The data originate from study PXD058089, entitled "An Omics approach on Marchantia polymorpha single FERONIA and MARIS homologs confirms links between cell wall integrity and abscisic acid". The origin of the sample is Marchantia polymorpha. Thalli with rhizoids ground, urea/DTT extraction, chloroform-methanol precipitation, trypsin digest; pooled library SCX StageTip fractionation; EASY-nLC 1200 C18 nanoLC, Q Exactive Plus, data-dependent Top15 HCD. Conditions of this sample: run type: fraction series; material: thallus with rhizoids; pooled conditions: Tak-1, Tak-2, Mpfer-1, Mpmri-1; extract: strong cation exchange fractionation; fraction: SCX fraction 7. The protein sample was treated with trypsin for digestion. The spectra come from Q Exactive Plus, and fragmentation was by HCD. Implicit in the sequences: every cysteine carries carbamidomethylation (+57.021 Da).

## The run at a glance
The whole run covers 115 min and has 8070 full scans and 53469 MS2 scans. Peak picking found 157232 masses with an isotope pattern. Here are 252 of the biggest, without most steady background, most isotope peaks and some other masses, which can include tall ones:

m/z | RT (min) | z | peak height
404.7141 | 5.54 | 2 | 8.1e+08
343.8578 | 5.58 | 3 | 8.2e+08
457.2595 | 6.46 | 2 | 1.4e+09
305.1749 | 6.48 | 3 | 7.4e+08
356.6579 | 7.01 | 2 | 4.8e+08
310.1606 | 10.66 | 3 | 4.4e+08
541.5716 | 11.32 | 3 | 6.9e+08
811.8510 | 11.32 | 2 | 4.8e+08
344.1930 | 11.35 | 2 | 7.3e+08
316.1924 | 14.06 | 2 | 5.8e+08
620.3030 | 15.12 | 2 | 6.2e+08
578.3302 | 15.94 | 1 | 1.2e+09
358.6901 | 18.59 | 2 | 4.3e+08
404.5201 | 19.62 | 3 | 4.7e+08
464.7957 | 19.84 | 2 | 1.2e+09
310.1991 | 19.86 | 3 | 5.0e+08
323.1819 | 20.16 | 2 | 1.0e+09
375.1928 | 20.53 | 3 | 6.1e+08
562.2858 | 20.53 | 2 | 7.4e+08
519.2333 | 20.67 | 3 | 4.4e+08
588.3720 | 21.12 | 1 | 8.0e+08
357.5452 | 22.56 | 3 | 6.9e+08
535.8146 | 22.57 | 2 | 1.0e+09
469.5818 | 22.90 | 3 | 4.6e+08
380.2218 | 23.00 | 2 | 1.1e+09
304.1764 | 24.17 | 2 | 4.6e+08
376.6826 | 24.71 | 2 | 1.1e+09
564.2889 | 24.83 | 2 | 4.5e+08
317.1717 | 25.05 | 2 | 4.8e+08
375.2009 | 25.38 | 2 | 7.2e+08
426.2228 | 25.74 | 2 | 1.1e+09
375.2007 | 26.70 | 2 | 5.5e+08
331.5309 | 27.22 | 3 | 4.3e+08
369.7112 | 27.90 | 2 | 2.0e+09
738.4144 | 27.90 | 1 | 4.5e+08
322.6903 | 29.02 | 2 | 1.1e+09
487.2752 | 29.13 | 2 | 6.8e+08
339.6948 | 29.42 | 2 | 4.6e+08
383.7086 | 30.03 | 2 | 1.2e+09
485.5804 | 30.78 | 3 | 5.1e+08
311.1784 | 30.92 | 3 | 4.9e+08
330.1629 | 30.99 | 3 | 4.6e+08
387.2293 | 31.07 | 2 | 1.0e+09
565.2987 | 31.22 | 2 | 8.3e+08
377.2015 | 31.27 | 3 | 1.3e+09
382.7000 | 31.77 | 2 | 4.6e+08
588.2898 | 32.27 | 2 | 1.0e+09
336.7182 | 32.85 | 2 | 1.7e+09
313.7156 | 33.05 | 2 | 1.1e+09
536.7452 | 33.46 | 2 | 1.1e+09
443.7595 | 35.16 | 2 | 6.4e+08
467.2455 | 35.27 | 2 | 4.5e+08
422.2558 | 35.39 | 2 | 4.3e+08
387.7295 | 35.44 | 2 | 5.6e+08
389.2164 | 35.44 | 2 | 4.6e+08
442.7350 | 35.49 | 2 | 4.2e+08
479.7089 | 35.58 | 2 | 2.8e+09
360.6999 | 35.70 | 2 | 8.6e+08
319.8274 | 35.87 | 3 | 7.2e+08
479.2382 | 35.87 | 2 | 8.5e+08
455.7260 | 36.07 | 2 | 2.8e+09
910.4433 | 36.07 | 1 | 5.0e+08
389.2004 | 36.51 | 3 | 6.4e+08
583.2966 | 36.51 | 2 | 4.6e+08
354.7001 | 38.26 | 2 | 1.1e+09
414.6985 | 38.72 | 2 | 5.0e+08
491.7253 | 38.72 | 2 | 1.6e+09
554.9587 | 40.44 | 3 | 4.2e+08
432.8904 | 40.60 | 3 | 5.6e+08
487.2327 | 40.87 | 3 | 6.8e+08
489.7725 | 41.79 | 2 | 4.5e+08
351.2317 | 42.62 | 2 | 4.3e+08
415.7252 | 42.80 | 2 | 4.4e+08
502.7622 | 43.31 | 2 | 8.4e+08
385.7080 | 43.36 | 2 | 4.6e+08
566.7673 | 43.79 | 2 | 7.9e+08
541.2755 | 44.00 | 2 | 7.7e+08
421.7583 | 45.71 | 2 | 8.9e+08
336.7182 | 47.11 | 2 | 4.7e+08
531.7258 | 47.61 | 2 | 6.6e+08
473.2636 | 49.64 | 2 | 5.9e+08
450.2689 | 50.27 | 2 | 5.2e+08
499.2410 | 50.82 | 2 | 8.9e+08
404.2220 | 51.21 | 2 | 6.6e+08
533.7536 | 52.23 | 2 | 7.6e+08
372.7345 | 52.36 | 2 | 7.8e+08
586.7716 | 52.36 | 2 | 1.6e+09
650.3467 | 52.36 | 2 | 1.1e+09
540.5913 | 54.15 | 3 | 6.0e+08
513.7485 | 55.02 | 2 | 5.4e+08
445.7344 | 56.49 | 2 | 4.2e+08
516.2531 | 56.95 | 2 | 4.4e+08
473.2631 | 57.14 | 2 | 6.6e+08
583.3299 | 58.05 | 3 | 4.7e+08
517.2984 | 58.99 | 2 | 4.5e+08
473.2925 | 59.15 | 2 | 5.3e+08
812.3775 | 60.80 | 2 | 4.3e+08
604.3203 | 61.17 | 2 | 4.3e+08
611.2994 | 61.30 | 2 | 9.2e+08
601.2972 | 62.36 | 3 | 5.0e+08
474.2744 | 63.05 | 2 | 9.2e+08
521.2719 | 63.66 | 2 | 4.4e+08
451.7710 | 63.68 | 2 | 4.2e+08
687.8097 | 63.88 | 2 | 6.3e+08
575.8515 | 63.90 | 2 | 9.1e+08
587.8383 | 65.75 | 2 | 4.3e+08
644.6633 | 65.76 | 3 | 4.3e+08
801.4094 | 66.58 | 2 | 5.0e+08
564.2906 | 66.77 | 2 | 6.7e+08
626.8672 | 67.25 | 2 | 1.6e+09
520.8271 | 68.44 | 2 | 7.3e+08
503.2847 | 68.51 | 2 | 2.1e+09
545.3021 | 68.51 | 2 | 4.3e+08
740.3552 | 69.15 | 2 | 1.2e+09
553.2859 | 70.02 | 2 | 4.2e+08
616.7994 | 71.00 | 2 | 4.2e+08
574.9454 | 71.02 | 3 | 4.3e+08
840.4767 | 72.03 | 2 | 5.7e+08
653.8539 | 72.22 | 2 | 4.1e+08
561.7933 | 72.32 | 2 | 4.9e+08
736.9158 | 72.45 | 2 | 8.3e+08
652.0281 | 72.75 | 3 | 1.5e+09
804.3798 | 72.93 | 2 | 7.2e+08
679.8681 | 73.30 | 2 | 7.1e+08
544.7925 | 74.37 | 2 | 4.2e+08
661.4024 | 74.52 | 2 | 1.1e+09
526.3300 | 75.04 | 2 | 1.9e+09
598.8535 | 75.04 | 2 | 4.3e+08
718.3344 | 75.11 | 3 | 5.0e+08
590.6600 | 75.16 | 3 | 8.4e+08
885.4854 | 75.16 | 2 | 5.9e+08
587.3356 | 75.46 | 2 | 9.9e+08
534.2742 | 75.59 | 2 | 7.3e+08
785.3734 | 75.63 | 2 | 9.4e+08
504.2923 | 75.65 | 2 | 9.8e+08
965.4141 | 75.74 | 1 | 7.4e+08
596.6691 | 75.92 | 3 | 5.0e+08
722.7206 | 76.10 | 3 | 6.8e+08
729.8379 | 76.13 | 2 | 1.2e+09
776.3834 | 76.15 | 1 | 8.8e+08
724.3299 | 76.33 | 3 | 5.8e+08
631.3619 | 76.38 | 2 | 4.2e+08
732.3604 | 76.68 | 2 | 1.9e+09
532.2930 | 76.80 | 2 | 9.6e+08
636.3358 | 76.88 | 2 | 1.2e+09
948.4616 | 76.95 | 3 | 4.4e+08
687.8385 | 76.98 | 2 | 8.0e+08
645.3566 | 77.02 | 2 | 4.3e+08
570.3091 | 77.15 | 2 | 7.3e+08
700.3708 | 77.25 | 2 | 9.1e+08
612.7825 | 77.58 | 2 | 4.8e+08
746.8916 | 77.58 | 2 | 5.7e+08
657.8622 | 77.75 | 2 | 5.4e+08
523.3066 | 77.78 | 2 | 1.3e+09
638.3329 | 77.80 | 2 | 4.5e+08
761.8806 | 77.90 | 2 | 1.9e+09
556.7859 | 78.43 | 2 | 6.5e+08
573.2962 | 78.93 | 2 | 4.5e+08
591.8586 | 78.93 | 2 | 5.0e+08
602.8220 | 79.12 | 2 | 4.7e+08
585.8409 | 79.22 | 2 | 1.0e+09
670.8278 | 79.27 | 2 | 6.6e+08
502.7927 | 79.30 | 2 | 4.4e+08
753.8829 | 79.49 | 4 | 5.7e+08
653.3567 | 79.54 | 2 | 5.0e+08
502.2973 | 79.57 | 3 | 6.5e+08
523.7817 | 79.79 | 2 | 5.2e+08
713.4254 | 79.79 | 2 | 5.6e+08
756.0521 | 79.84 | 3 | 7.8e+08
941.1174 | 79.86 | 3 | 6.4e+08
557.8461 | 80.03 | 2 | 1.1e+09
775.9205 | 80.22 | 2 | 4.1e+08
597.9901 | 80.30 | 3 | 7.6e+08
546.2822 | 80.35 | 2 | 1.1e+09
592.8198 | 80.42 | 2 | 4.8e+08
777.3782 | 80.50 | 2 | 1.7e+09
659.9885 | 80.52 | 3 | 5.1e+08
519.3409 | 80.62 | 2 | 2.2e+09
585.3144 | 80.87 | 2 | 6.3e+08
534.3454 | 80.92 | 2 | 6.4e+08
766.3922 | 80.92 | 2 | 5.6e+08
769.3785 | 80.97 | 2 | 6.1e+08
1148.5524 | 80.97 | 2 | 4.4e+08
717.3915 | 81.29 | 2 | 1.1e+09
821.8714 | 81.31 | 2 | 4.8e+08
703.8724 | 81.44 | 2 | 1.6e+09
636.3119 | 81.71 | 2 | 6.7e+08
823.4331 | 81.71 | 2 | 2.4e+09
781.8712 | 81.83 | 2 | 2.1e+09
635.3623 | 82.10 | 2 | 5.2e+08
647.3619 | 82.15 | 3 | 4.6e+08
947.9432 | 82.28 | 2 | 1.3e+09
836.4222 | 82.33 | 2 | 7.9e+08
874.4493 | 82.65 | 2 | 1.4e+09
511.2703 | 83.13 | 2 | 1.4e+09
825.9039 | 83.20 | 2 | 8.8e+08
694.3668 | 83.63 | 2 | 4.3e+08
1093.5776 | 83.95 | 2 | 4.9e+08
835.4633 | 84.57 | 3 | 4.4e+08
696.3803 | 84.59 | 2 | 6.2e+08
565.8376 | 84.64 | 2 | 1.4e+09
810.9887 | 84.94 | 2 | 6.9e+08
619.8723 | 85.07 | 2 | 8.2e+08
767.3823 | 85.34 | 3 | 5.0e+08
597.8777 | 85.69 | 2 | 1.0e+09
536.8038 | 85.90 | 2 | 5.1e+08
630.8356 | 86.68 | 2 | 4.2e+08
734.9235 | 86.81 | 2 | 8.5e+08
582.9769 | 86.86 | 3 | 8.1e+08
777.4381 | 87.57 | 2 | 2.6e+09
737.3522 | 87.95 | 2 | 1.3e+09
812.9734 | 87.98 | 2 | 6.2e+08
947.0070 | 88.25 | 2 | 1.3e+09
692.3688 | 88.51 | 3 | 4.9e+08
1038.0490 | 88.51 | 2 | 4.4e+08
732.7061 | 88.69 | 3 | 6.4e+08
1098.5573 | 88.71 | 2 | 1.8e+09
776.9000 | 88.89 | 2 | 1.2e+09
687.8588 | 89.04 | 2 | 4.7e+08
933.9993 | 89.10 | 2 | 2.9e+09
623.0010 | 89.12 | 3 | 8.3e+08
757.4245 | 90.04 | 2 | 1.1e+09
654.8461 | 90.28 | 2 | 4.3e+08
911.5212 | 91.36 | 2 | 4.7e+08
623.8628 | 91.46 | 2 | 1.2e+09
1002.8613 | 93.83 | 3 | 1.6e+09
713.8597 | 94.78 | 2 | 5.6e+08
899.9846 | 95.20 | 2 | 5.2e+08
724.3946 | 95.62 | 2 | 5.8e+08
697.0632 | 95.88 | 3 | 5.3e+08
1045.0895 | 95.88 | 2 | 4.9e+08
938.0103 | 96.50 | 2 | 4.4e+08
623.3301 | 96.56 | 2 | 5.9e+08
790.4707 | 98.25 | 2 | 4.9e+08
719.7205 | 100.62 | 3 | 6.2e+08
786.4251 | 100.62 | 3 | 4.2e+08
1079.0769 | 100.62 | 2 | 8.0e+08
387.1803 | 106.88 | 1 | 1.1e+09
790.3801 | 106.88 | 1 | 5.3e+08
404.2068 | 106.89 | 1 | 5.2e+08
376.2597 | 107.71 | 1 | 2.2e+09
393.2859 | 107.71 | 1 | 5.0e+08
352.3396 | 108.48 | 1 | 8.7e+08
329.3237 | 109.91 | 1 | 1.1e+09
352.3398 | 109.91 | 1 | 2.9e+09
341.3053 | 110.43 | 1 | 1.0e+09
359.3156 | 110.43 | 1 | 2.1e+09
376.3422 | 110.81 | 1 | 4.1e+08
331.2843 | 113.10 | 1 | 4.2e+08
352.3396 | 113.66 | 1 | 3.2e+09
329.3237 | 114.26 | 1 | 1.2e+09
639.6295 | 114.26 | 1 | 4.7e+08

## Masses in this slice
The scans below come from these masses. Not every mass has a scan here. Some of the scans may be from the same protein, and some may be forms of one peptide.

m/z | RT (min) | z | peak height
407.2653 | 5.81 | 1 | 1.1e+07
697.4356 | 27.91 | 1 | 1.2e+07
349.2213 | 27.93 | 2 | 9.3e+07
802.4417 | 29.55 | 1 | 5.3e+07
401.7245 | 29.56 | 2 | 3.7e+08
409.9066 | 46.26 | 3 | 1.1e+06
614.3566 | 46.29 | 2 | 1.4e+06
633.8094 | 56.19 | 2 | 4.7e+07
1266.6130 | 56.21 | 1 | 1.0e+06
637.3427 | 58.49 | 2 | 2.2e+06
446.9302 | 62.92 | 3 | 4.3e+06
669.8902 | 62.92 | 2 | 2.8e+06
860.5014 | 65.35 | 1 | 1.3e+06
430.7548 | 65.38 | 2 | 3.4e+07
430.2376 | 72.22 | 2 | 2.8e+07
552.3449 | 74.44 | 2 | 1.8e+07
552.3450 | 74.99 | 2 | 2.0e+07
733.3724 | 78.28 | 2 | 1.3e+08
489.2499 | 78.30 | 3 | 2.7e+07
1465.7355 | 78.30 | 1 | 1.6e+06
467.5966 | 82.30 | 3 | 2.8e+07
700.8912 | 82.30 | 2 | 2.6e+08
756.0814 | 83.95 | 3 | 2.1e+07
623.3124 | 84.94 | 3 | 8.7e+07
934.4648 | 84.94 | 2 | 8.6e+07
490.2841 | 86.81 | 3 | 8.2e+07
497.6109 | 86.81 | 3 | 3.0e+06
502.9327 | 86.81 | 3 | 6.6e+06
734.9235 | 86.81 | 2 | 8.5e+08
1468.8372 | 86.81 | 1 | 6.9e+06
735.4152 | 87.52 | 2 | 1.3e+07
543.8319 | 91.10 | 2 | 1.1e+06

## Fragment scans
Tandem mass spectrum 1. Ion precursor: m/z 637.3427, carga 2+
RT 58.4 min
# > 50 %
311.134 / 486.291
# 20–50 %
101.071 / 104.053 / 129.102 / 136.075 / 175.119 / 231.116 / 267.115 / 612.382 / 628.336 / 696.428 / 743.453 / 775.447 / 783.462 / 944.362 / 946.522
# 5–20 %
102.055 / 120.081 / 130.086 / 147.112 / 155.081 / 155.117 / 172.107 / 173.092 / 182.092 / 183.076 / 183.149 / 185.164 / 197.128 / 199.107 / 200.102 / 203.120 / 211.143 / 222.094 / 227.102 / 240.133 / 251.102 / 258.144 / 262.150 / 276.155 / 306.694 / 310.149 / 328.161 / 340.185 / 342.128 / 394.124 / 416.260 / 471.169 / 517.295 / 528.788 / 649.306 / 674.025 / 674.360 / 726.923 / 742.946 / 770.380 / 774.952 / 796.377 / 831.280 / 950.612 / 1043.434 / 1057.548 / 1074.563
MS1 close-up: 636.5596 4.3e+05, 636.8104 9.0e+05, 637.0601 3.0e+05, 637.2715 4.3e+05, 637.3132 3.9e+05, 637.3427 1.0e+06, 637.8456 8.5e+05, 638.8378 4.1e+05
Peptide candidates:
* QAQYSPIPIEK [99%]
Protein: ATP synthase subunit alpha, mitochondrial (ATPA, P26854)
Annotated peaks: a1 (101.07); immonium E (102.06); y1-H2O (129.10); y1-NH3 (130.09); immonium Y (136.08); y1 (147.11); a2 (172.11); b2-H2O (182.09); b2-NH3 (183.08); internal PI-CO (183.15); b2 (200.10); internal PI (211.14); internal YS (251.10); y2-H2O (258.14); y2 (276.16); b3-H2O (310.15); b3-NH3 (311.13); b3 (328.16); internal PIE (340.19); y4 (486.29); y9-H2O^2 (528.79); precursor-H2O^2 (628.34); y6 (696.43); b7-H2O (770.38); y7 (783.46); y8 (946.52); y9-NH3 (1057.55)

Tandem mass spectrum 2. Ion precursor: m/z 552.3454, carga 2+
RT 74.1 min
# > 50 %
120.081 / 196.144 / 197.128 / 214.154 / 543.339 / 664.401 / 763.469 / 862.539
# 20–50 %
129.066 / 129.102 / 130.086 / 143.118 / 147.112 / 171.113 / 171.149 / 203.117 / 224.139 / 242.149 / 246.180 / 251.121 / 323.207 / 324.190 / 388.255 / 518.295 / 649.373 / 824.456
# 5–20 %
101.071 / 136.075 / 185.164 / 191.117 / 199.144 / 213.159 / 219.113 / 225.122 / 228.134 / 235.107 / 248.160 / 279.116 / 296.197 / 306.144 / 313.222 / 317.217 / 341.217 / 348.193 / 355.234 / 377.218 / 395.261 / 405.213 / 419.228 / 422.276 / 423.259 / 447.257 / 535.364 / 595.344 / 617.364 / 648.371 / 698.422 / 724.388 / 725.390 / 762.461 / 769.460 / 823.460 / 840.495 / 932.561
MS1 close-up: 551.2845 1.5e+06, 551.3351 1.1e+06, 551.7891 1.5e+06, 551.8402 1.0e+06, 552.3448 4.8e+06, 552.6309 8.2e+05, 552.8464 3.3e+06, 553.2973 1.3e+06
Peptide candidates:
* QIVVIYAAVK [99%]
Protein: ATP synthase subunit alpha, mitochondrial (ATPA, P26854)
Annotated peaks: a1 (101.07); y1-H2O (129.10); y1-NH3 (130.09); immonium Y (136.08); internal AV-CO (143.12); y1 (147.11); internal AV (171.11); internal VV-CO (171.15); internal IV-CO (185.16); internal VV (199.14); internal IV (213.16); a2 (214.15); b2-H2O (224.14); b2-NH3 (225.12); internal YA (235.11); b2 (242.15); y2 (246.18); internal YAA (306.14); a3 (313.22); y3 (317.22); b3-H2O (323.21); b3-NH3 (324.19); b3 (341.22); internal IYA (348.19); y4 (388.26); internal YAAV (405.21); internal IYAA (419.23); b4-H2O (422.28); b4-NH3 (423.26); internal VIYA (447.26); b5-H2O (535.36); precursor-H2O^2 (543.34); y6 (664.40); b6-H2O (698.42); y7 (763.47); b7-H2O (769.46); b8-H2O (840.50); y8 (862.54)

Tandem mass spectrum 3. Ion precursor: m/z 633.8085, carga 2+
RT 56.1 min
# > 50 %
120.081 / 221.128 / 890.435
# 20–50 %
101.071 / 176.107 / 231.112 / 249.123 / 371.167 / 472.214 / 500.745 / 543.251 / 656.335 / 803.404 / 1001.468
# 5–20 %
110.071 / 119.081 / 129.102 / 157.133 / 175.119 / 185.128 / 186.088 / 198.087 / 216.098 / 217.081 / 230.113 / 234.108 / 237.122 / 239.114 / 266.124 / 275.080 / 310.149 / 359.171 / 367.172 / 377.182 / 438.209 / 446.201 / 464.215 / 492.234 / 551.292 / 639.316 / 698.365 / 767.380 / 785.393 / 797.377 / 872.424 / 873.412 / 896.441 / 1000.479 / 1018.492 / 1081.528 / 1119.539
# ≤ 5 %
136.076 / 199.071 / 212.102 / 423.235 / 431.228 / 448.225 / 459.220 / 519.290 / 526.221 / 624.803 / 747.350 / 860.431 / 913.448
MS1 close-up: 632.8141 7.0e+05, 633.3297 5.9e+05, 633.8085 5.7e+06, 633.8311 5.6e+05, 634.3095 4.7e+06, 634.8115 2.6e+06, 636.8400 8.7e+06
Peptide candidates:
* FTQSFLATHQS [99%]
Protein: ATP synthase subunit alpha, mitochondrial (ATPA, P26854)
Annotated peaks: immonium Q (101.07); immonium H (110.07); immonium F (120.08); internal LA-CO (157.13); internal LA (185.13); internal TQ-H2O (212.10); y2-H2O (216.10); y2-NH3 (217.08); a2 (221.13); internal TQ (230.11); b2-H2O (231.11); y2 (234.11); internal TH (239.11); b2 (249.12); internal HQ (266.12); internal ATH (310.15); b3-H2O (359.17); internal THQ (367.17); y3 (371.17); b3 (377.18); internal LATH (423.24); internal ATHQ (438.21); b4-H2O (446.20); b4 (464.22); y4 (472.21); y9-H2O^2 (500.75); y5-NH3 (526.22); y5 (543.25); precursor-H2O^2 (624.80); y6 (656.34); y7-H2O (785.39); y7 (803.40); y8-H2O (872.42); y8-NH3 (873.41); y8 (890.44); b8 (896.44); y9-H2O (1000.48); y9-NH3 (1001.47); y9 (1018.49); y10 (1119.54)

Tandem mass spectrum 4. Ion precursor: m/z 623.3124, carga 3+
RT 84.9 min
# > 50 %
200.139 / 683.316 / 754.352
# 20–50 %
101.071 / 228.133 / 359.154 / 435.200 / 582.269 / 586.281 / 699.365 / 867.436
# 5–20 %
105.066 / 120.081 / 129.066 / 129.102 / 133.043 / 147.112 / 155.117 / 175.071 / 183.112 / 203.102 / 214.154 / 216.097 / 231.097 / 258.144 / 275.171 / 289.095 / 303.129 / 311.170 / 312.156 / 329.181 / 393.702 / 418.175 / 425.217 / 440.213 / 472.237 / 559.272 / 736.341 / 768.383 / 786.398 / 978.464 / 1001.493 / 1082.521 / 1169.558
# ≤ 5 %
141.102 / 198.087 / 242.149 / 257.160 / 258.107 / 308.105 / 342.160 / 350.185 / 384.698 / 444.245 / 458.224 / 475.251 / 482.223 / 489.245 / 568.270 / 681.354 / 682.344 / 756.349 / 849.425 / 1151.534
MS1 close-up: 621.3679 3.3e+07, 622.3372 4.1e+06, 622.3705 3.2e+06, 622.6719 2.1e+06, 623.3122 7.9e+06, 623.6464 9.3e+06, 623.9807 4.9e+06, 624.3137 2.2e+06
Peptide candidates:
* NITEQISSQLATFCQK [99%]
Protein: ATP synthase subunit alpha, mitochondrial (ATPA, P26854)
Annotated peaks: immonium Q (101.07); immonium F (120.08); y1-H2O (129.10); immonium C(cam) (133.04); y1 (147.11); internal SS (175.07); internal SQ-H2O (198.09); a2 (200.14); internal TE-CO (203.10); internal QI-CO (214.15); internal SQ (216.10); b2 (228.13); internal TE (231.10); internal QI (242.15); y2-H2O (257.16); internal EQ (258.11); y2-NH3 (258.14); y2 (275.17); internal CQ (289.10); internal SSQ (303.13); internal FC (308.11); b3-H2O (311.17); b3-NH3 (312.16); b3 (329.18); y5^2 (342.16); internal TEQ (359.15); y3-NH3 (418.18); y7-H2O^2 (425.22); y3 (435.20); b4-H2O (440.21); b4 (458.22); internal ITEQ (472.24); y8-H2O^2 (489.25); b5-H2O (568.27); y4 (582.27); b5 (586.28); b6-H2O (681.35); b6-NH3 (682.34); y5 (683.32); b6 (699.37); y6-H2O (736.34); y6 (754.35); b7-H2O (768.38); b7 (786.40); y7-H2O (849.43); y7 (867.44); y8-NH3 (978.46); b9 (1001.49); y9 (1082.52); y10 (1169.56)

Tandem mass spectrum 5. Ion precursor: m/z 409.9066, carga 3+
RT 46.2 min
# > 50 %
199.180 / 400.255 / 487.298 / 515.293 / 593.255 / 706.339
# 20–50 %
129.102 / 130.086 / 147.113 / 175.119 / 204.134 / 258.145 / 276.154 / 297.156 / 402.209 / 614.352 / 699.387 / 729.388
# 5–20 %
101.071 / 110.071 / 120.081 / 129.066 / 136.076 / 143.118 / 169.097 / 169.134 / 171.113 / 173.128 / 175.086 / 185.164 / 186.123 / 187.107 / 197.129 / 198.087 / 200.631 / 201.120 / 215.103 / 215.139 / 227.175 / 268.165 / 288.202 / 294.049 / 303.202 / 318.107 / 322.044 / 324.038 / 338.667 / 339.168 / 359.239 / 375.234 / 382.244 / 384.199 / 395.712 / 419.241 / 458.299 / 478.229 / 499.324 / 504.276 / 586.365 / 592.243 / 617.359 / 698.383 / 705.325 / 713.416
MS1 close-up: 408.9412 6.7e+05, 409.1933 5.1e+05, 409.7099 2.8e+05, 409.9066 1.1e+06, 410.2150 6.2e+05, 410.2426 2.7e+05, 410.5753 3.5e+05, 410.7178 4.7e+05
Peptide candidates:
* RTGSIVDVPVGK [99%]
Protein: ATP synthase subunit alpha, mitochondrial (ATPA, P26854)
Annotated peaks: y1-H2O (129.10); y1-NH3 (130.09); y1 (147.11); y2-H2O (186.12); y2-NH3 (187.11); y4^2 (200.63); y2 (204.13); internal GSI (258.15); y3 (303.20); y4-H2O (382.24); b4-H2O (384.20); y4 (400.26); b4 (402.21); a5 (487.30); y5 (499.32); b10-NH3^2 (504.28); b5 (515.29); precursor^2 (614.35); y7 (713.42); b7 (729.39)

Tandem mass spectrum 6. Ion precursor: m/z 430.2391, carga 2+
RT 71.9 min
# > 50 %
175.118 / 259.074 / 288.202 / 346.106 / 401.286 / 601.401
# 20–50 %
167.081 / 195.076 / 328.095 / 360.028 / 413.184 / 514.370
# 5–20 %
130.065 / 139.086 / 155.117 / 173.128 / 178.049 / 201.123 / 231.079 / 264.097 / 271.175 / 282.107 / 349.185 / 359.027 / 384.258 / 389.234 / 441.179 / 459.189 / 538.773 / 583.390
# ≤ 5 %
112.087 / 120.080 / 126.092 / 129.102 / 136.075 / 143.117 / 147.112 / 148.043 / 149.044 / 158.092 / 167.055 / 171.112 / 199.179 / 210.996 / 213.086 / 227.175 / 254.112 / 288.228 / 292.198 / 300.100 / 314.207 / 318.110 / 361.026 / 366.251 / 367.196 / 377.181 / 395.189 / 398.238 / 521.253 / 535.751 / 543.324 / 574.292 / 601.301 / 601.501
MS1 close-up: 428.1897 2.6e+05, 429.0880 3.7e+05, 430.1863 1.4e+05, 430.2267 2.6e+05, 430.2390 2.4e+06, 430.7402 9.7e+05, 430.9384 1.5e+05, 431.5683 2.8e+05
Peptide candidates:
* [-17.0265]-QM[+15.9949]SLLLR [98%]
Protein: ATP synthase subunit alpha, mitochondrial (ATPA, P26854)
Annotated peaks: immonium R-NH3 (112.09); y1-NH3 (158.09); internal SL-CO (173.13); y1 (175.12); b2-CH4SO (195.08); internal LL-CO (199.18); internal SL (201.12); internal LL (227.18); a2 (231.08); b2 (259.07); y2-NH3 (271.18); b3-CH4SO (282.11); y2 (288.20); y5-H2O^2 (292.20); internal SLL (314.21); a3 (318.11); b3-H2O (328.10); b3 (346.11); y3-NH3 (384.26); b4-CH4SO (395.19); precursor-CH4SO^2 (398.24); y3 (401.29); b4-H2O (441.18); b4 (459.19); y4 (514.37); y5-H2O (583.39); y5 (601.40)

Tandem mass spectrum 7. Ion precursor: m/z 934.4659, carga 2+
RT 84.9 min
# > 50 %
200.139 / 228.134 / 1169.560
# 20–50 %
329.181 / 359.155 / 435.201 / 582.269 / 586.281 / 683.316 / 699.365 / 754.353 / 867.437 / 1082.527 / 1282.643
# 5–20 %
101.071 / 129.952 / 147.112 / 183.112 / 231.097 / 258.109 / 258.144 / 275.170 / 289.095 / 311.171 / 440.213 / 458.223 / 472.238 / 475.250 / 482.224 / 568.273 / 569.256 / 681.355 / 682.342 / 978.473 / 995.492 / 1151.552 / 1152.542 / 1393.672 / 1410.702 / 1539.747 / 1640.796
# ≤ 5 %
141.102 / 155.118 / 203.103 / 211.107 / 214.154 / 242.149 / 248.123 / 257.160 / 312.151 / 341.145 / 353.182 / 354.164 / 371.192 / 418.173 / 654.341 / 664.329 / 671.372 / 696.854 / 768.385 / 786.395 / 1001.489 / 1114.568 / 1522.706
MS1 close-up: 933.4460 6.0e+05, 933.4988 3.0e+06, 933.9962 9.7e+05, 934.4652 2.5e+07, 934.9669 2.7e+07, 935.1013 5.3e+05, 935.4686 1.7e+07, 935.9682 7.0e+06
The same neutral mass as scan 4, in a different charge state and at about the same time. The peaks in common include that scan's y2, y3, y4, y5, y6, y7, y9 and y10.
Peptide candidates:
* NITEQISSQLATFCQK [99%]
Protein: ATP synthase subunit alpha, mitochondrial (ATPA, P26854)
Annotated peaks: immonium Q (101.07); y1 (147.11); a2 (200.14); internal TE-CO (203.10); b2-NH3 (211.11); internal QI-CO (214.15); b2 (228.13); internal TE (231.10); internal QI (242.15); y2-H2O (257.16); internal EQ (258.11); y2-NH3 (258.14); y2 (275.17); internal CQ (289.10); b3-H2O (311.17); b3-NH3 (312.15); b3 (329.18); internal TEQ-H2O (341.15); internal EQI-H2O (353.18); internal TEQ (359.16); internal EQI (371.19); y3-NH3 (418.17); y3 (435.20); b4-H2O (440.21); b4 (458.22); internal ITEQ (472.24); b5-H2O (568.27); b5-NH3 (569.26); y4 (582.27); b5 (586.28); a6 (671.37); b6-H2O (681.36); b6-NH3 (682.34); y5 (683.32); y12-H2O^2 (696.85); b6 (699.37); y6 (754.35); b7-H2O (768.39); b7 (786.40); y7 (867.44); y8-NH3 (978.47); y8 (995.49); b9 (1001.49); y9 (1082.53); b10 (1114.57); y10-H2O (1151.55); y10-NH3 (1152.54); y10 (1169.56); y11 (1282.64); y12-NH3 (1393.67); y12 (1410.70); y13-NH3 (1522.71); y13 (1539.75); y14 (1640.80)

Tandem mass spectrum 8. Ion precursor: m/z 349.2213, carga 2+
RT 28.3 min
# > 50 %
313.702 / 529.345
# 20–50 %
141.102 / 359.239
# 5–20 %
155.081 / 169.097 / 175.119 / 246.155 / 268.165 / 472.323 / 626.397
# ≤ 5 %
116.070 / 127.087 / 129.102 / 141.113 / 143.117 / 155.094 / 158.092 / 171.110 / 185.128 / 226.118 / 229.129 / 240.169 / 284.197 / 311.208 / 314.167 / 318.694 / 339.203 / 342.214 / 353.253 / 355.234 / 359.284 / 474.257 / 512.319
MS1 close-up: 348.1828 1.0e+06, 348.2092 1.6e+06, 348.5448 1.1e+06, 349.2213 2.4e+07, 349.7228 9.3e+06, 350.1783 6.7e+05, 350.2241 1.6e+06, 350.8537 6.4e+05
Peptide candidates:
* APGIIAR [99%]
Protein: ATP synthase subunit alpha, mitochondrial (ATPA, P26854)
Annotated peaks: internal PG-CO (127.09); a2 (141.10); internal PG (155.08); y1-NH3 (158.09); b2 (169.10); y1 (175.12); internal IA (185.13); b3 (226.12); y2-NH3 (229.13); y2 (246.16); internal PGI (268.17); internal GII (284.20); a4 (311.21); y6^2 (313.70); b4 (339.20); y3-NH3 (342.21); internal GIIA (355.23); y3 (359.24); y4 (472.32); y5-NH3 (512.32); y5 (529.35); y6 (626.40)

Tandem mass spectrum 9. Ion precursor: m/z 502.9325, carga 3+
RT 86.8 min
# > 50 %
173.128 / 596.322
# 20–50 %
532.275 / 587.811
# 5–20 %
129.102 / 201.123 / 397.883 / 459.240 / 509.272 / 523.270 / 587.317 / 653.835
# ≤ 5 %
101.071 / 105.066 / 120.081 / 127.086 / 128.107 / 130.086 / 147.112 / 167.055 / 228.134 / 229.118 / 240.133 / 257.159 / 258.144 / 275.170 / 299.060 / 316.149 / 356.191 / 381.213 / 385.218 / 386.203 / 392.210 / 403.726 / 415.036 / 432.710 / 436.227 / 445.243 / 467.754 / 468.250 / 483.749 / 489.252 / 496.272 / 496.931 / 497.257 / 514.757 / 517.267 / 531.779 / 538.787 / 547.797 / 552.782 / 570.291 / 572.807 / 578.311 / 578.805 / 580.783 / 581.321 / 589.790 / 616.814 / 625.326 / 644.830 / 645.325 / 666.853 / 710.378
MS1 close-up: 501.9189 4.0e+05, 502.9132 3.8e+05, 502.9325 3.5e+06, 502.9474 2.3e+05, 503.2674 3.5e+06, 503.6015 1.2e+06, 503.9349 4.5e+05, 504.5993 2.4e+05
Peptide candidates: no confident match

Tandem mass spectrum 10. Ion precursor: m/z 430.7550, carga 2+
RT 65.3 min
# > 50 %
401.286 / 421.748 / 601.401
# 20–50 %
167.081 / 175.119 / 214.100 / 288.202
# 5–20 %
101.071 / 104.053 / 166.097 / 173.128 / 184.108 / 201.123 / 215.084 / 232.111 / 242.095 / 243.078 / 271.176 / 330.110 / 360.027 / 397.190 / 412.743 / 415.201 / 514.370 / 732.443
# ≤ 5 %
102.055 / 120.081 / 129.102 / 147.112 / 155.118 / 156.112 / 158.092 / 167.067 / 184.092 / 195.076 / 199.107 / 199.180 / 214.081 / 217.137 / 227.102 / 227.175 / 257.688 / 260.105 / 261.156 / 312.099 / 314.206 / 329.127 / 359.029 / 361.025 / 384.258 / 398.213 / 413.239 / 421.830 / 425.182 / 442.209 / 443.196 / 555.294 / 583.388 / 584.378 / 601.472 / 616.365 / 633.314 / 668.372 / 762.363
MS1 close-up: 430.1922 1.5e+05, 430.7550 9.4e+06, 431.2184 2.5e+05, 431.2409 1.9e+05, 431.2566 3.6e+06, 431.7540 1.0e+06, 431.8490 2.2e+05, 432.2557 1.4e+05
Relative to scan 6, this peptide measures about 1.03 Da heavier. Recurring here: scan 6's y1, y2, y3, y4 and y5. Moved by the same mass: that scan's b2 to 260.11.
Peptide candidates:
* QMSLLLR [98%]
Protein: ATP synthase subunit alpha, mitochondrial (ATPA, P26854)
Annotated peaks: a1 (101.07); immonium M (104.05); y1-NH3 (158.09); internal SL-CO (173.13); y1 (175.12); internal LL-CO (199.18); internal SL (201.12); internal LL (227.18); a2 (232.11); b2-H2O (242.10); b2-NH3 (243.08); y4^2 (257.69); b2 (260.11); y2-NH3 (271.18); y2 (288.20); internal SLL (314.21); b3-H2O (329.13); b3-NH3 (330.11); y3-NH3 (384.26); y3 (401.29); precursor-H2O^2 (421.75); b4-H2O (442.21); b4-NH3 (443.20); y4 (514.37); b5-H2O (555.29); y5-H2O (583.39); y5-NH3 (584.38); y5 (601.40); b6-H2O (668.37); y6 (732.44)

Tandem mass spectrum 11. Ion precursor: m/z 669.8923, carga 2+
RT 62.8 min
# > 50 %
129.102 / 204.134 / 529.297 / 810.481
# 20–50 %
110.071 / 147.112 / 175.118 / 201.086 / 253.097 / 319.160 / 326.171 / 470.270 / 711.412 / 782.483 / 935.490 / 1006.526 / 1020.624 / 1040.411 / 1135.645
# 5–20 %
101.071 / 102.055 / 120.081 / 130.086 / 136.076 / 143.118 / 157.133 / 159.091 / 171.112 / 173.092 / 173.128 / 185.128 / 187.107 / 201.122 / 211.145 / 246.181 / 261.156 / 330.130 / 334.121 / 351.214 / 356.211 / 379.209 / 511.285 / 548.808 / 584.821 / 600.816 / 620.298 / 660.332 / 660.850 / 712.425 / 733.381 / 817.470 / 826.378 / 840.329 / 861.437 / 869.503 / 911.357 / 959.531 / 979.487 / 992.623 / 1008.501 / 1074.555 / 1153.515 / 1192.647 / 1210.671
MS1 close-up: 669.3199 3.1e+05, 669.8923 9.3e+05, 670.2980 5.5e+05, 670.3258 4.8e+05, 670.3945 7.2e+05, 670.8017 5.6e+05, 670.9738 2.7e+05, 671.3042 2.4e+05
Peptide candidates:
* RVVDALGVPIDGK [99%]
Protein: ATP synthase subunit alpha, mitochondrial (ATPA, P26854)
Annotated peaks: y1-H2O (129.10); y1-NH3 (130.09); y1 (147.11); y2-NH3 (187.11); y2 (204.13); y3 (319.16); internal PID (326.17); b7^2 (356.21); b4 (470.27); y5-H2O (511.29); y5 (529.30); b7 (711.41); a8 (782.48); b8 (810.48); y9 (869.50); a10 (992.62); b10 (1020.62); b11 (1135.65)

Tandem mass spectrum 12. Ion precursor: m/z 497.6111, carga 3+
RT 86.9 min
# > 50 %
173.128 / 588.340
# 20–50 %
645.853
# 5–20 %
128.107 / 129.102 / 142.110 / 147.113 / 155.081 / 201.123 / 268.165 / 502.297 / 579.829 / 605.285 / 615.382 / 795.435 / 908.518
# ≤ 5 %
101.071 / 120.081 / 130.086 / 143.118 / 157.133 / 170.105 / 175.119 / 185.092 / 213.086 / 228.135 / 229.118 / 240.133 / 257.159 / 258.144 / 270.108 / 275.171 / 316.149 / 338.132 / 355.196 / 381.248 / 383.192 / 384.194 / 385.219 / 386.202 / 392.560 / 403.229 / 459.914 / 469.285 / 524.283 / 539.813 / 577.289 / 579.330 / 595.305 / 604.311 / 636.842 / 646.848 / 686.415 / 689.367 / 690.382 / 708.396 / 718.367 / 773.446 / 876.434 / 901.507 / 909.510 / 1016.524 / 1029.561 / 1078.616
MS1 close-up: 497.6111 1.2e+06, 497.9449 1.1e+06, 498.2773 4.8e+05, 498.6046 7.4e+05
Peptide candidates: no confident match

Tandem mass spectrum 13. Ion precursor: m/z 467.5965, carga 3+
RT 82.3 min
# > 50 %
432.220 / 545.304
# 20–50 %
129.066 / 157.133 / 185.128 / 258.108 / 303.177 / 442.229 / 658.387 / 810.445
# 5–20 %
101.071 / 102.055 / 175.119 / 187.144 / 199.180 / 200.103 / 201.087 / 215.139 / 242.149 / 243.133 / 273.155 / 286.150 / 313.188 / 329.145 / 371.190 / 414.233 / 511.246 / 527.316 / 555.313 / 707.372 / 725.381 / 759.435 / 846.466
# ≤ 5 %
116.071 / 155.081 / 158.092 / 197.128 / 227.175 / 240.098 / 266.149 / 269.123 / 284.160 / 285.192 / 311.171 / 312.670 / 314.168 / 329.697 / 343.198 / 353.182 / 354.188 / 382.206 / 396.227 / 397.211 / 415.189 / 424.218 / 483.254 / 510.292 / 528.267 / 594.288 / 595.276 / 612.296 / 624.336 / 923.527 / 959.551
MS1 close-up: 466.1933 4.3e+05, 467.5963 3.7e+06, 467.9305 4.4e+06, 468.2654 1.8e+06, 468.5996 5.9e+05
Peptide candidates:
* LAGAELSTLLEQR [99%]
Protein: ATP synthase subunit alpha, mitochondrial (ATPA, P26854)
Annotated peaks: immonium Q (101.07); immonium E (102.06); internal AG (129.07); a2 (157.13); y1-NH3 (158.09); y1 (175.12); b2 (185.13); internal TL-CO (187.14); internal TL-H2O (197.13); internal LL-CO (199.18); internal AGA (200.10); internal AE (201.09); internal TL (215.14); internal LL (227.18); internal EQ-H2O (240.10); b3 (242.15); internal EL (243.13); internal EQ (258.11); y4^2 (273.16); a4 (285.19); y2-NH3 (286.15); y2 (303.18); b4 (313.19); internal AEL (314.17); internal AGAE (329.15); y5^2 (329.70); internal LEQ-H2O (353.18); internal LEQ (371.19); a5 (414.23); y3-NH3 (415.19); b5-H2O (424.22); y3 (432.22); b5 (442.23); a6 (527.32); y4 (545.30); b6 (555.31); b7-H2O (624.34); y5 (658.39); b8-H2O (725.38); y6 (759.44); y7 (846.47); y8 (959.55)

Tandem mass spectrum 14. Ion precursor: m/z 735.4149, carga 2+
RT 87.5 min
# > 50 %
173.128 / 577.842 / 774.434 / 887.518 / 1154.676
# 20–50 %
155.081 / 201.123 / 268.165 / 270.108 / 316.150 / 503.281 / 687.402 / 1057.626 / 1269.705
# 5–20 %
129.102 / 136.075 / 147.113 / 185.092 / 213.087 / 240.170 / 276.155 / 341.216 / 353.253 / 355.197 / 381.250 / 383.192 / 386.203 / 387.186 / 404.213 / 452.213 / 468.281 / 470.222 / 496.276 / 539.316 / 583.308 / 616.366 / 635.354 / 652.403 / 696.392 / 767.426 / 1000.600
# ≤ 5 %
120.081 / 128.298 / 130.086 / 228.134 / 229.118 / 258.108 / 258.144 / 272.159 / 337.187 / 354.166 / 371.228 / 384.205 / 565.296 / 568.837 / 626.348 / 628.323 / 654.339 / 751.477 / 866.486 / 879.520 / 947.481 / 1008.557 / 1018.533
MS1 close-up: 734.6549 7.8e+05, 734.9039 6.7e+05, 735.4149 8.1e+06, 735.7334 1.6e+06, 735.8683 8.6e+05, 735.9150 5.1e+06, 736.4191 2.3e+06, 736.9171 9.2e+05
Peptide candidates:
* SIDPGLLSAIVQQ[+0.9840]K [98%]
Protein: ATP synthase subunit alpha, mitochondrial (ATPA, P26854)
Annotated peaks: y1-H2O (129.10); y1-NH3 (130.09); y1 (147.11); internal PG (155.08); a2 (173.13); internal DP-CO (185.09); b2 (201.12); internal DP (213.09); internal VQ (228.13); internal ID (229.12); internal QQ[+0.9840] (258.11); y2-H2O (258.14); internal PGL (268.17); internal DPG (270.11); internal LSA (272.16); y2 (276.16); b3 (316.15); internal IVQ (341.22); internal GLLS (371.23); internal PGLL (381.25); internal IDPG (383.19); y3-H2O (386.20); y3-NH3 (387.19); y3 (404.21); b5-H2O (452.21); internal PGLLS (468.28); b5 (470.22); y4 (503.28); internal PGLLSA (539.32); b6-H2O (565.30); y11-H2O^2 (568.84); y11^2 (577.84); b6 (583.31); y5 (616.37); y12-H2O^2 (626.35); y12^2 (635.35); y6 (687.40); b7 (696.39); y7 (774.43); y8 (887.52); y9 (1000.60); y10 (1057.63); y11 (1154.68); y12 (1269.71)

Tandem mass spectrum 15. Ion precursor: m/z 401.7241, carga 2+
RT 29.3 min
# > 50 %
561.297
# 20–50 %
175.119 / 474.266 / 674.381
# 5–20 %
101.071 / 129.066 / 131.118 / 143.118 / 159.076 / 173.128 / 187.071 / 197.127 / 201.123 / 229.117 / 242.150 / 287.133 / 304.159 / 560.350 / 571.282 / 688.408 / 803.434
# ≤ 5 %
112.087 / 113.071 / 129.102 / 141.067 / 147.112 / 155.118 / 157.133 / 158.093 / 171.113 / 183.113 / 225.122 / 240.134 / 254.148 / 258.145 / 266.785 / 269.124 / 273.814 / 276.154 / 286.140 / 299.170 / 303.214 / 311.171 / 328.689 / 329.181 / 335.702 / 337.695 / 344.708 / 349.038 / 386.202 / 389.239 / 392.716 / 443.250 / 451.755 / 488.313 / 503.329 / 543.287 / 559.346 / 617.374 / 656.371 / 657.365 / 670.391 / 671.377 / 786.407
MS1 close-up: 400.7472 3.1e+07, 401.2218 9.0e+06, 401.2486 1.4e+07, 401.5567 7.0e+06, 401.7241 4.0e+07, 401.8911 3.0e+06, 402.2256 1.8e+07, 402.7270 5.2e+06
Peptide candidates:
* GALSAVER [85%]
Protein: ATP synthase subunit alpha, mitochondrial (ATPA, P26854)
Annotated peaks: a2 (101.07); immonium R-NH3 (112.09); b2 (129.07); internal SA-H2O (141.07); internal AV-CO (143.12); y1-NH3 (158.09); internal SA (159.08); internal AV (171.11); internal LS-CO (173.13); y1 (175.12); internal LS-H2O (183.11); internal LS (201.12); internal VE (229.12); internal SAV-H2O (240.13); b3 (242.15); internal SAV (258.15); y2-NH3 (287.13); y2 (304.16); b4-H2O (311.17); y6-H2O^2 (328.69); b4 (329.18); y6^2 (337.70); y3-NH3 (386.20); precursor-H2O^2 (392.72); y4 (474.27); y5-H2O (543.29); y5 (561.30); y6-H2O (656.37); y6 (674.38)

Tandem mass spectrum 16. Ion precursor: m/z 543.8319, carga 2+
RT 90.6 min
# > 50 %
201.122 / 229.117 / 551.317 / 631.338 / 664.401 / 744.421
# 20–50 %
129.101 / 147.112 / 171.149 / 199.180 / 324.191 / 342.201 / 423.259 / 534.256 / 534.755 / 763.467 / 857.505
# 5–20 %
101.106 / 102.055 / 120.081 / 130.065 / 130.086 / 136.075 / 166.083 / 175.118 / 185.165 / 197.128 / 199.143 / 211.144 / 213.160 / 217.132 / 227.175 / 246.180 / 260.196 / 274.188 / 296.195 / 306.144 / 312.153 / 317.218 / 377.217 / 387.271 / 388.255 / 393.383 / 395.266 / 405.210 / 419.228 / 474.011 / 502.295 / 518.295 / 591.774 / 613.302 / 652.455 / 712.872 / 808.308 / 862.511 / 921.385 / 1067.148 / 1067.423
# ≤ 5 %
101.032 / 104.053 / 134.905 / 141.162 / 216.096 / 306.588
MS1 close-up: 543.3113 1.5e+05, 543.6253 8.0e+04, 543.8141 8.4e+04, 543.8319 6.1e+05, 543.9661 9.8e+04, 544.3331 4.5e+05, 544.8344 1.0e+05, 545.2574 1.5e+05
Against scan 2, the neutral mass is about 17.03 Da lighter. The peaks in common include that scan's y1, y2, y3, y4, y6 and y7. Moved by the same mass: scan 2's b3 to 324.19.
Peptide candidates:
* [-17.0265]-QIVVIYAAVK [99%]
Protein: ATP synthase subunit alpha, mitochondrial (ATPA, P26854)
Annotated peaks: immonium K (101.11); y1-H2O (129.10); y1-NH3 (130.09); immonium Y (136.08); y1 (147.11); a2 (197.13); y2 (246.18); a3 (296.20); internal YAA (306.14); y3 (317.22); b3 (324.19); y4 (388.26); a4 (395.27); internal YAAV (405.21); internal IYAA (419.23); b4 (423.26); y5 (551.32); y6 (664.40); y7 (763.47)

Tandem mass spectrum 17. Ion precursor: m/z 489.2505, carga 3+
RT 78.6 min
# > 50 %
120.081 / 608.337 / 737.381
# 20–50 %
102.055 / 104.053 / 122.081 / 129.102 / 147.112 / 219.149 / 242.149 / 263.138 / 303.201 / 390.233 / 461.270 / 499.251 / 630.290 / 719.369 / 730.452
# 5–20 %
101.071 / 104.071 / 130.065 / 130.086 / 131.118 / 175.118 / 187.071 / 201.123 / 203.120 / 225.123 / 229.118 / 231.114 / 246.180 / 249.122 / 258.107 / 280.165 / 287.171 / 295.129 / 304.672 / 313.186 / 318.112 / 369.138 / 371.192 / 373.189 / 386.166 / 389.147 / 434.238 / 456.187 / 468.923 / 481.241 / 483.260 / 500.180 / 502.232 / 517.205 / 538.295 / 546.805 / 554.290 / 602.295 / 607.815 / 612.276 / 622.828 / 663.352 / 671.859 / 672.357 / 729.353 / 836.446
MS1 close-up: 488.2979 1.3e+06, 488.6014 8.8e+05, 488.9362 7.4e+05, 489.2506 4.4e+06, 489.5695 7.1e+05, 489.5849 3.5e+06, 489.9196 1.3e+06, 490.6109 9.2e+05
Peptide candidates:
* IQAGEMVEFASGVK [99%]
Protein: ATP synthase subunit alpha, mitochondrial (ATPA, P26854)
Annotated peaks: immonium Q (101.07); immonium E (102.06); immonium M (104.05); immonium F (120.08); y1-H2O (129.10); y1-NH3 (130.09); y1 (147.11); internal GE (187.07); internal VE-CO (201.12); internal MV-CO (203.12); b2-NH3 (225.12); internal VE (229.12); internal MV (231.11); b2 (242.15); y2 (246.18); internal AGE (258.11); y3 (303.20); y6^2 (304.67); b3 (313.19); internal GEM (318.11); internal QAGE (386.17); internal AGEM (389.15); y4 (390.23); y5 (461.27); b5-H2O (481.24); b5 (499.25); a6 (602.30); y6 (608.34); b6-H2O (612.28); b6 (630.29); y7-H2O (719.37); b7 (729.35); y7 (737.38); y8 (836.45)

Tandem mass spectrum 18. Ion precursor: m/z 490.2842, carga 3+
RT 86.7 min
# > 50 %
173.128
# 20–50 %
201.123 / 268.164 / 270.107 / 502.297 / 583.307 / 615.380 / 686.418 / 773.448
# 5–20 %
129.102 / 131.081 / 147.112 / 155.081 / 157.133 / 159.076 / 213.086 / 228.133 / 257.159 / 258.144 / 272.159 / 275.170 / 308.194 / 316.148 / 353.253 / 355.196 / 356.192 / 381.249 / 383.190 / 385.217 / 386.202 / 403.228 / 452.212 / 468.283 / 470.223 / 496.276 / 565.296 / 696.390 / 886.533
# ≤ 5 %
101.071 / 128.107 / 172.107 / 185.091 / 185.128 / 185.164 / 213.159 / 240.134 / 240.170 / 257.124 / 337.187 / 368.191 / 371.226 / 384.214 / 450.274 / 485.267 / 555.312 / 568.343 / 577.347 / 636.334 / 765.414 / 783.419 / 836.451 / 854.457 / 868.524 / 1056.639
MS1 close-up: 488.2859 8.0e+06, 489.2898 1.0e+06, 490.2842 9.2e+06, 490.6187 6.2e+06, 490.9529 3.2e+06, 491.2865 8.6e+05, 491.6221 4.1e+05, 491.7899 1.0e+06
Against scan 14, the neutral mass is about 0.98 Da lighter. Recurring here: that scan's b2, b3, b5, b6, b7 and y1. Moved by the same mass: scan 14's y2 to 275.17, y3 to 403.23, y4 to 502.30, y5 to 615.38, y6 to 686.42.
Peptide candidates:
* SIDPGLLSAIVQQK [99%]
Protein: ATP synthase subunit alpha, mitochondrial (ATPA, P26854)
Annotated peaks: immonium Q (101.07); y1-H2O (129.10); internal SA-CO (131.08); y1 (147.11); internal PG (155.08); internal AI-CO (157.13); internal SA (159.08); a2 (173.13); internal DP-CO (185.09); internal AI (185.13); internal IV-CO (185.16); b2 (201.12); internal DP (213.09); internal IV (213.16); internal VQ (228.13); internal QQ (257.12); y2-H2O (257.16); y2-NH3 (258.14); internal PGL (268.16); internal DPG (270.11); internal LSA (272.16); y2 (275.17); y5^2 (308.19); b3 (316.15); internal VQQ (356.19); internal GLLS (371.23); internal PGLL (381.25); internal IDPG (383.19); y3-H2O (385.22); y3-NH3 (386.20); y3 (403.23); b5-H2O (452.21); internal PGLLS (468.28); b5 (470.22); y4-NH3 (485.27); y4 (502.30); a6 (555.31); b6-H2O (565.30); y11-H2O^2 (568.34); y11^2 (577.35); b6 (583.31); y5 (615.38); y6 (686.42); b7 (696.39); b8-H2O (765.41); y7 (773.45); b8 (783.42); b9-H2O (836.45); b9 (854.46); y8-H2O (868.52); y8 (886.53); y10 (1056.64)

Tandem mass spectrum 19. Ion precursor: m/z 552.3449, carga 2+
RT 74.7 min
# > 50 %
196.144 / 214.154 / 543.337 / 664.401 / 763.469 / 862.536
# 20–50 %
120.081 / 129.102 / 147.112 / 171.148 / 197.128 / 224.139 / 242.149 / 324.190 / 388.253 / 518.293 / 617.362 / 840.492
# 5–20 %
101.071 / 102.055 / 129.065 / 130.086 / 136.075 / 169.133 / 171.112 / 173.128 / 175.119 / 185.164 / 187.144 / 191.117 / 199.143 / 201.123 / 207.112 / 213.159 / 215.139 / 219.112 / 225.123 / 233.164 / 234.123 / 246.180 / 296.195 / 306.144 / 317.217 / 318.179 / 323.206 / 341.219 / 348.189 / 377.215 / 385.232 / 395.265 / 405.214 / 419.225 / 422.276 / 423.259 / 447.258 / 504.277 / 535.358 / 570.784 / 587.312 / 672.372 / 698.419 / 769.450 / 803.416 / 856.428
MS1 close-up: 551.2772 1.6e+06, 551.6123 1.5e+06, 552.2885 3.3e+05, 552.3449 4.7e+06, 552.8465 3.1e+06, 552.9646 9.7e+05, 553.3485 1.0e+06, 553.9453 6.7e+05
Same precursor as scan 2. Shared peaks include scan 2's b3, y1, y2, y3, y4, y6, y7 and y8.
Peptide candidates:
* QIVVIYAAVK [99%]
Protein: ATP synthase subunit alpha, mitochondrial (ATPA, P26854)
Annotated peaks: a1 (101.07); y1-H2O (129.10); y1-NH3 (130.09); immonium Y (136.08); y1 (147.11); internal AV (171.11); internal VV-CO (171.15); internal IV-CO (185.16); internal VV (199.14); internal IV (213.16); a2 (214.15); b2-H2O (224.14); b2-NH3 (225.12); b2 (242.15); y2 (246.18); internal YAA (306.14); y3 (317.22); b3-H2O (323.21); b3-NH3 (324.19); b3 (341.22); internal IYA (348.19); y4 (388.25); internal YAAV (405.21); internal IYAA (419.23); b4-H2O (422.28); b4-NH3 (423.26); internal VIYA (447.26); b5-H2O (535.36); precursor-H2O^2 (543.34); y6 (664.40); b6-H2O (698.42); y7 (763.47); b7-H2O (769.45); b8-H2O (840.49); y8 (862.54)

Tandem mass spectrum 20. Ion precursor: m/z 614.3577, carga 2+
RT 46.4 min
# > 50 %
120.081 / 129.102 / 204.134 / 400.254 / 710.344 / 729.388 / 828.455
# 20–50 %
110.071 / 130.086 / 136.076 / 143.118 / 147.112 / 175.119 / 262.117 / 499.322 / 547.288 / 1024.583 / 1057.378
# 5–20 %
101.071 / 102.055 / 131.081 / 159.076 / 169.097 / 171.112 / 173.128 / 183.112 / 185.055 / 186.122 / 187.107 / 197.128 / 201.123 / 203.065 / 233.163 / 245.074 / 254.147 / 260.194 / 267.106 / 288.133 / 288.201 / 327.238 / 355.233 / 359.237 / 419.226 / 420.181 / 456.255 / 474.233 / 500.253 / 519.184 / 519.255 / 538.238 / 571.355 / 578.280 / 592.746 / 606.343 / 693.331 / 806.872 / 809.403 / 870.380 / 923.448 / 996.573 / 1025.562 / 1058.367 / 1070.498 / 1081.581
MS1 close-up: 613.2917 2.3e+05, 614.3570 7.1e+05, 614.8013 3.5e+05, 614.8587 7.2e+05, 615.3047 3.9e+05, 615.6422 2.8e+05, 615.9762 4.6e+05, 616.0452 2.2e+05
Same neutral mass as scan 5, at another charge and at about the same time. The peaks in common include scan 5's b7, y1, y2, y4 and y5.
Peptide candidates:
* RTGSIVDVPVGK [90%]
Protein: ATP synthase subunit alpha, mitochondrial (ATPA, P26854)
Annotated peaks: y1-H2O (129.10); y1-NH3 (130.09); y1 (147.11); y2-H2O (186.12); y2-NH3 (187.11); y2 (204.13); internal PVG (254.15); y4 (400.25); y5 (499.32); b7 (729.39); b8 (828.46); b10 (1024.58)

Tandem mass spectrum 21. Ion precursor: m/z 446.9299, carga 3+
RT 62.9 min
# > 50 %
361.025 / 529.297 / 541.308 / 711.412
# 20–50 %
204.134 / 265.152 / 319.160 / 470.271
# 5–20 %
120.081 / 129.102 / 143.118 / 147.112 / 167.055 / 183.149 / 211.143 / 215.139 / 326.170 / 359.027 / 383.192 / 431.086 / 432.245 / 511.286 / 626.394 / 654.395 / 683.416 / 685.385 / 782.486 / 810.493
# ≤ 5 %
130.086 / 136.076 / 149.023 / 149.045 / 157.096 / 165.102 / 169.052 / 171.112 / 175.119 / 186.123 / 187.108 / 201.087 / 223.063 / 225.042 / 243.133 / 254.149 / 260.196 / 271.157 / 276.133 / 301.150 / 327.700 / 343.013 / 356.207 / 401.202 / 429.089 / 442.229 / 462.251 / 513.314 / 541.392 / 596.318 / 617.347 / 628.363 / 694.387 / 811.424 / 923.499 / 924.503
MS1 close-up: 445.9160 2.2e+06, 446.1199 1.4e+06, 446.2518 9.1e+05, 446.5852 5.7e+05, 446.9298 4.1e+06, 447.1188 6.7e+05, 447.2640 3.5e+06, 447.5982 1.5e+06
The same neutral mass as scan 11, in a different charge state and at about the same time. Shared peaks include scan 11's b4, b7, b7^2, y1, y2, y3 and y5.
Peptide candidates:
* RVVDALGVPIDGK [99%]
Protein: ATP synthase subunit alpha, mitochondrial (ATPA, P26854)
Annotated peaks: b2-NH3^2 (120.08); y1-H2O (129.10); y1-NH3 (130.09); internal LG-CO (143.12); y1 (147.11); internal GV (157.10); internal LG (171.11); internal PI-CO (183.15); y2-H2O (186.12); y2-NH3 (187.11); y2 (204.13); internal PI (211.14); internal GVP (254.15); y5^2 (265.15); b5^2 (271.16); y3-H2O (301.15); y3 (319.16); internal PID (326.17); b6^2 (327.70); b7^2 (356.21); internal PIDG (383.19); y4 (432.25); b4 (470.27); y5-H2O (511.29); a5 (513.31); y5 (529.30); b5 (541.31); a6 (626.39); y6 (628.36); b6 (654.40); a7 (683.42); y7 (685.39); b7-NH3 (694.39); b7 (711.41)

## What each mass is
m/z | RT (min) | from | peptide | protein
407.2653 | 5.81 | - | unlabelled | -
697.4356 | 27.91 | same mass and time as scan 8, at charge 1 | APGIIAR | ATPA
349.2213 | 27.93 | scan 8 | APGIIAR | ATPA
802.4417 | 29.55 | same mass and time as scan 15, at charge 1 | GALSAVER | ATPA
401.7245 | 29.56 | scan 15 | GALSAVER | ATPA
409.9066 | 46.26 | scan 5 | RTGSIVDVPVGK | ATPA
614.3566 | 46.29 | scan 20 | RTGSIVDVPVGK | ATPA
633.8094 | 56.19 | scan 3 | FTQSFLATHQS | ATPA
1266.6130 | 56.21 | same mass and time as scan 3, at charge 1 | FTQSFLATHQS | ATPA
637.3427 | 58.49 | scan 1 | QAQYSPIPIEK | ATPA
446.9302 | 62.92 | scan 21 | RVVDALGVPIDGK | ATPA
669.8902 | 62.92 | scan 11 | RVVDALGVPIDGK | ATPA
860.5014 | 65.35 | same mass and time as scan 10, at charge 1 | QMSLLLR | ATPA
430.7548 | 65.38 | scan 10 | QMSLLLR | ATPA
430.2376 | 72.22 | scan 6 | [-17.0265]-QM[+15.9949]SLLLR | ATPA
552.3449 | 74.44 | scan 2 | QIVVIYAAVK | ATPA
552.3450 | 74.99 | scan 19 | QIVVIYAAVK | ATPA
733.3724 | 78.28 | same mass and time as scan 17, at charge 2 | IQAGEMVEFASGVK | ATPA
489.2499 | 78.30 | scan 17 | IQAGEMVEFASGVK | ATPA
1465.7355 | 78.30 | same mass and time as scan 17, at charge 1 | IQAGEMVEFASGVK | ATPA
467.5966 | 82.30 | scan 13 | LAGAELSTLLEQR | ATPA
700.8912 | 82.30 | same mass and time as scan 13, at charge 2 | LAGAELSTLLEQR | ATPA
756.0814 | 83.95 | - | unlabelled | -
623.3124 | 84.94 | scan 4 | NITEQISSQLATFCQK | ATPA
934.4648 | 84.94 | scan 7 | NITEQISSQLATFCQK | ATPA
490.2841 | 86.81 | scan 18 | SIDPGLLSAIVQQK | ATPA
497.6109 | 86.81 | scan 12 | unlabelled | -
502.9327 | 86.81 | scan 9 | unlabelled | -
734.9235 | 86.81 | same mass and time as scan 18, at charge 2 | SIDPGLLSAIVQQK | ATPA
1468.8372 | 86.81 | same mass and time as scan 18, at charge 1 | SIDPGLLSAIVQQK | ATPA
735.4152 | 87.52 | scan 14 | SIDPGLLSAIVQQ[+0.9840]K | ATPA
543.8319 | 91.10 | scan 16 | [-17.0265]-QIVVIYAAVK | ATPA

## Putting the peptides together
- Scans 1, 2, 3, 4, 5, 6, 7, 8, 10, 11, 13, 14, 15, 16, 17, 18, 19, 20 and 21: 12 peptides of ATP synthase subunit alpha, mitochondrial (ATPA, P26854). These scans cover residues 4-16, 48-61, 91-102, 107-127, 134-140, 282-288, 432-452 and 473-513 of its 513 residues.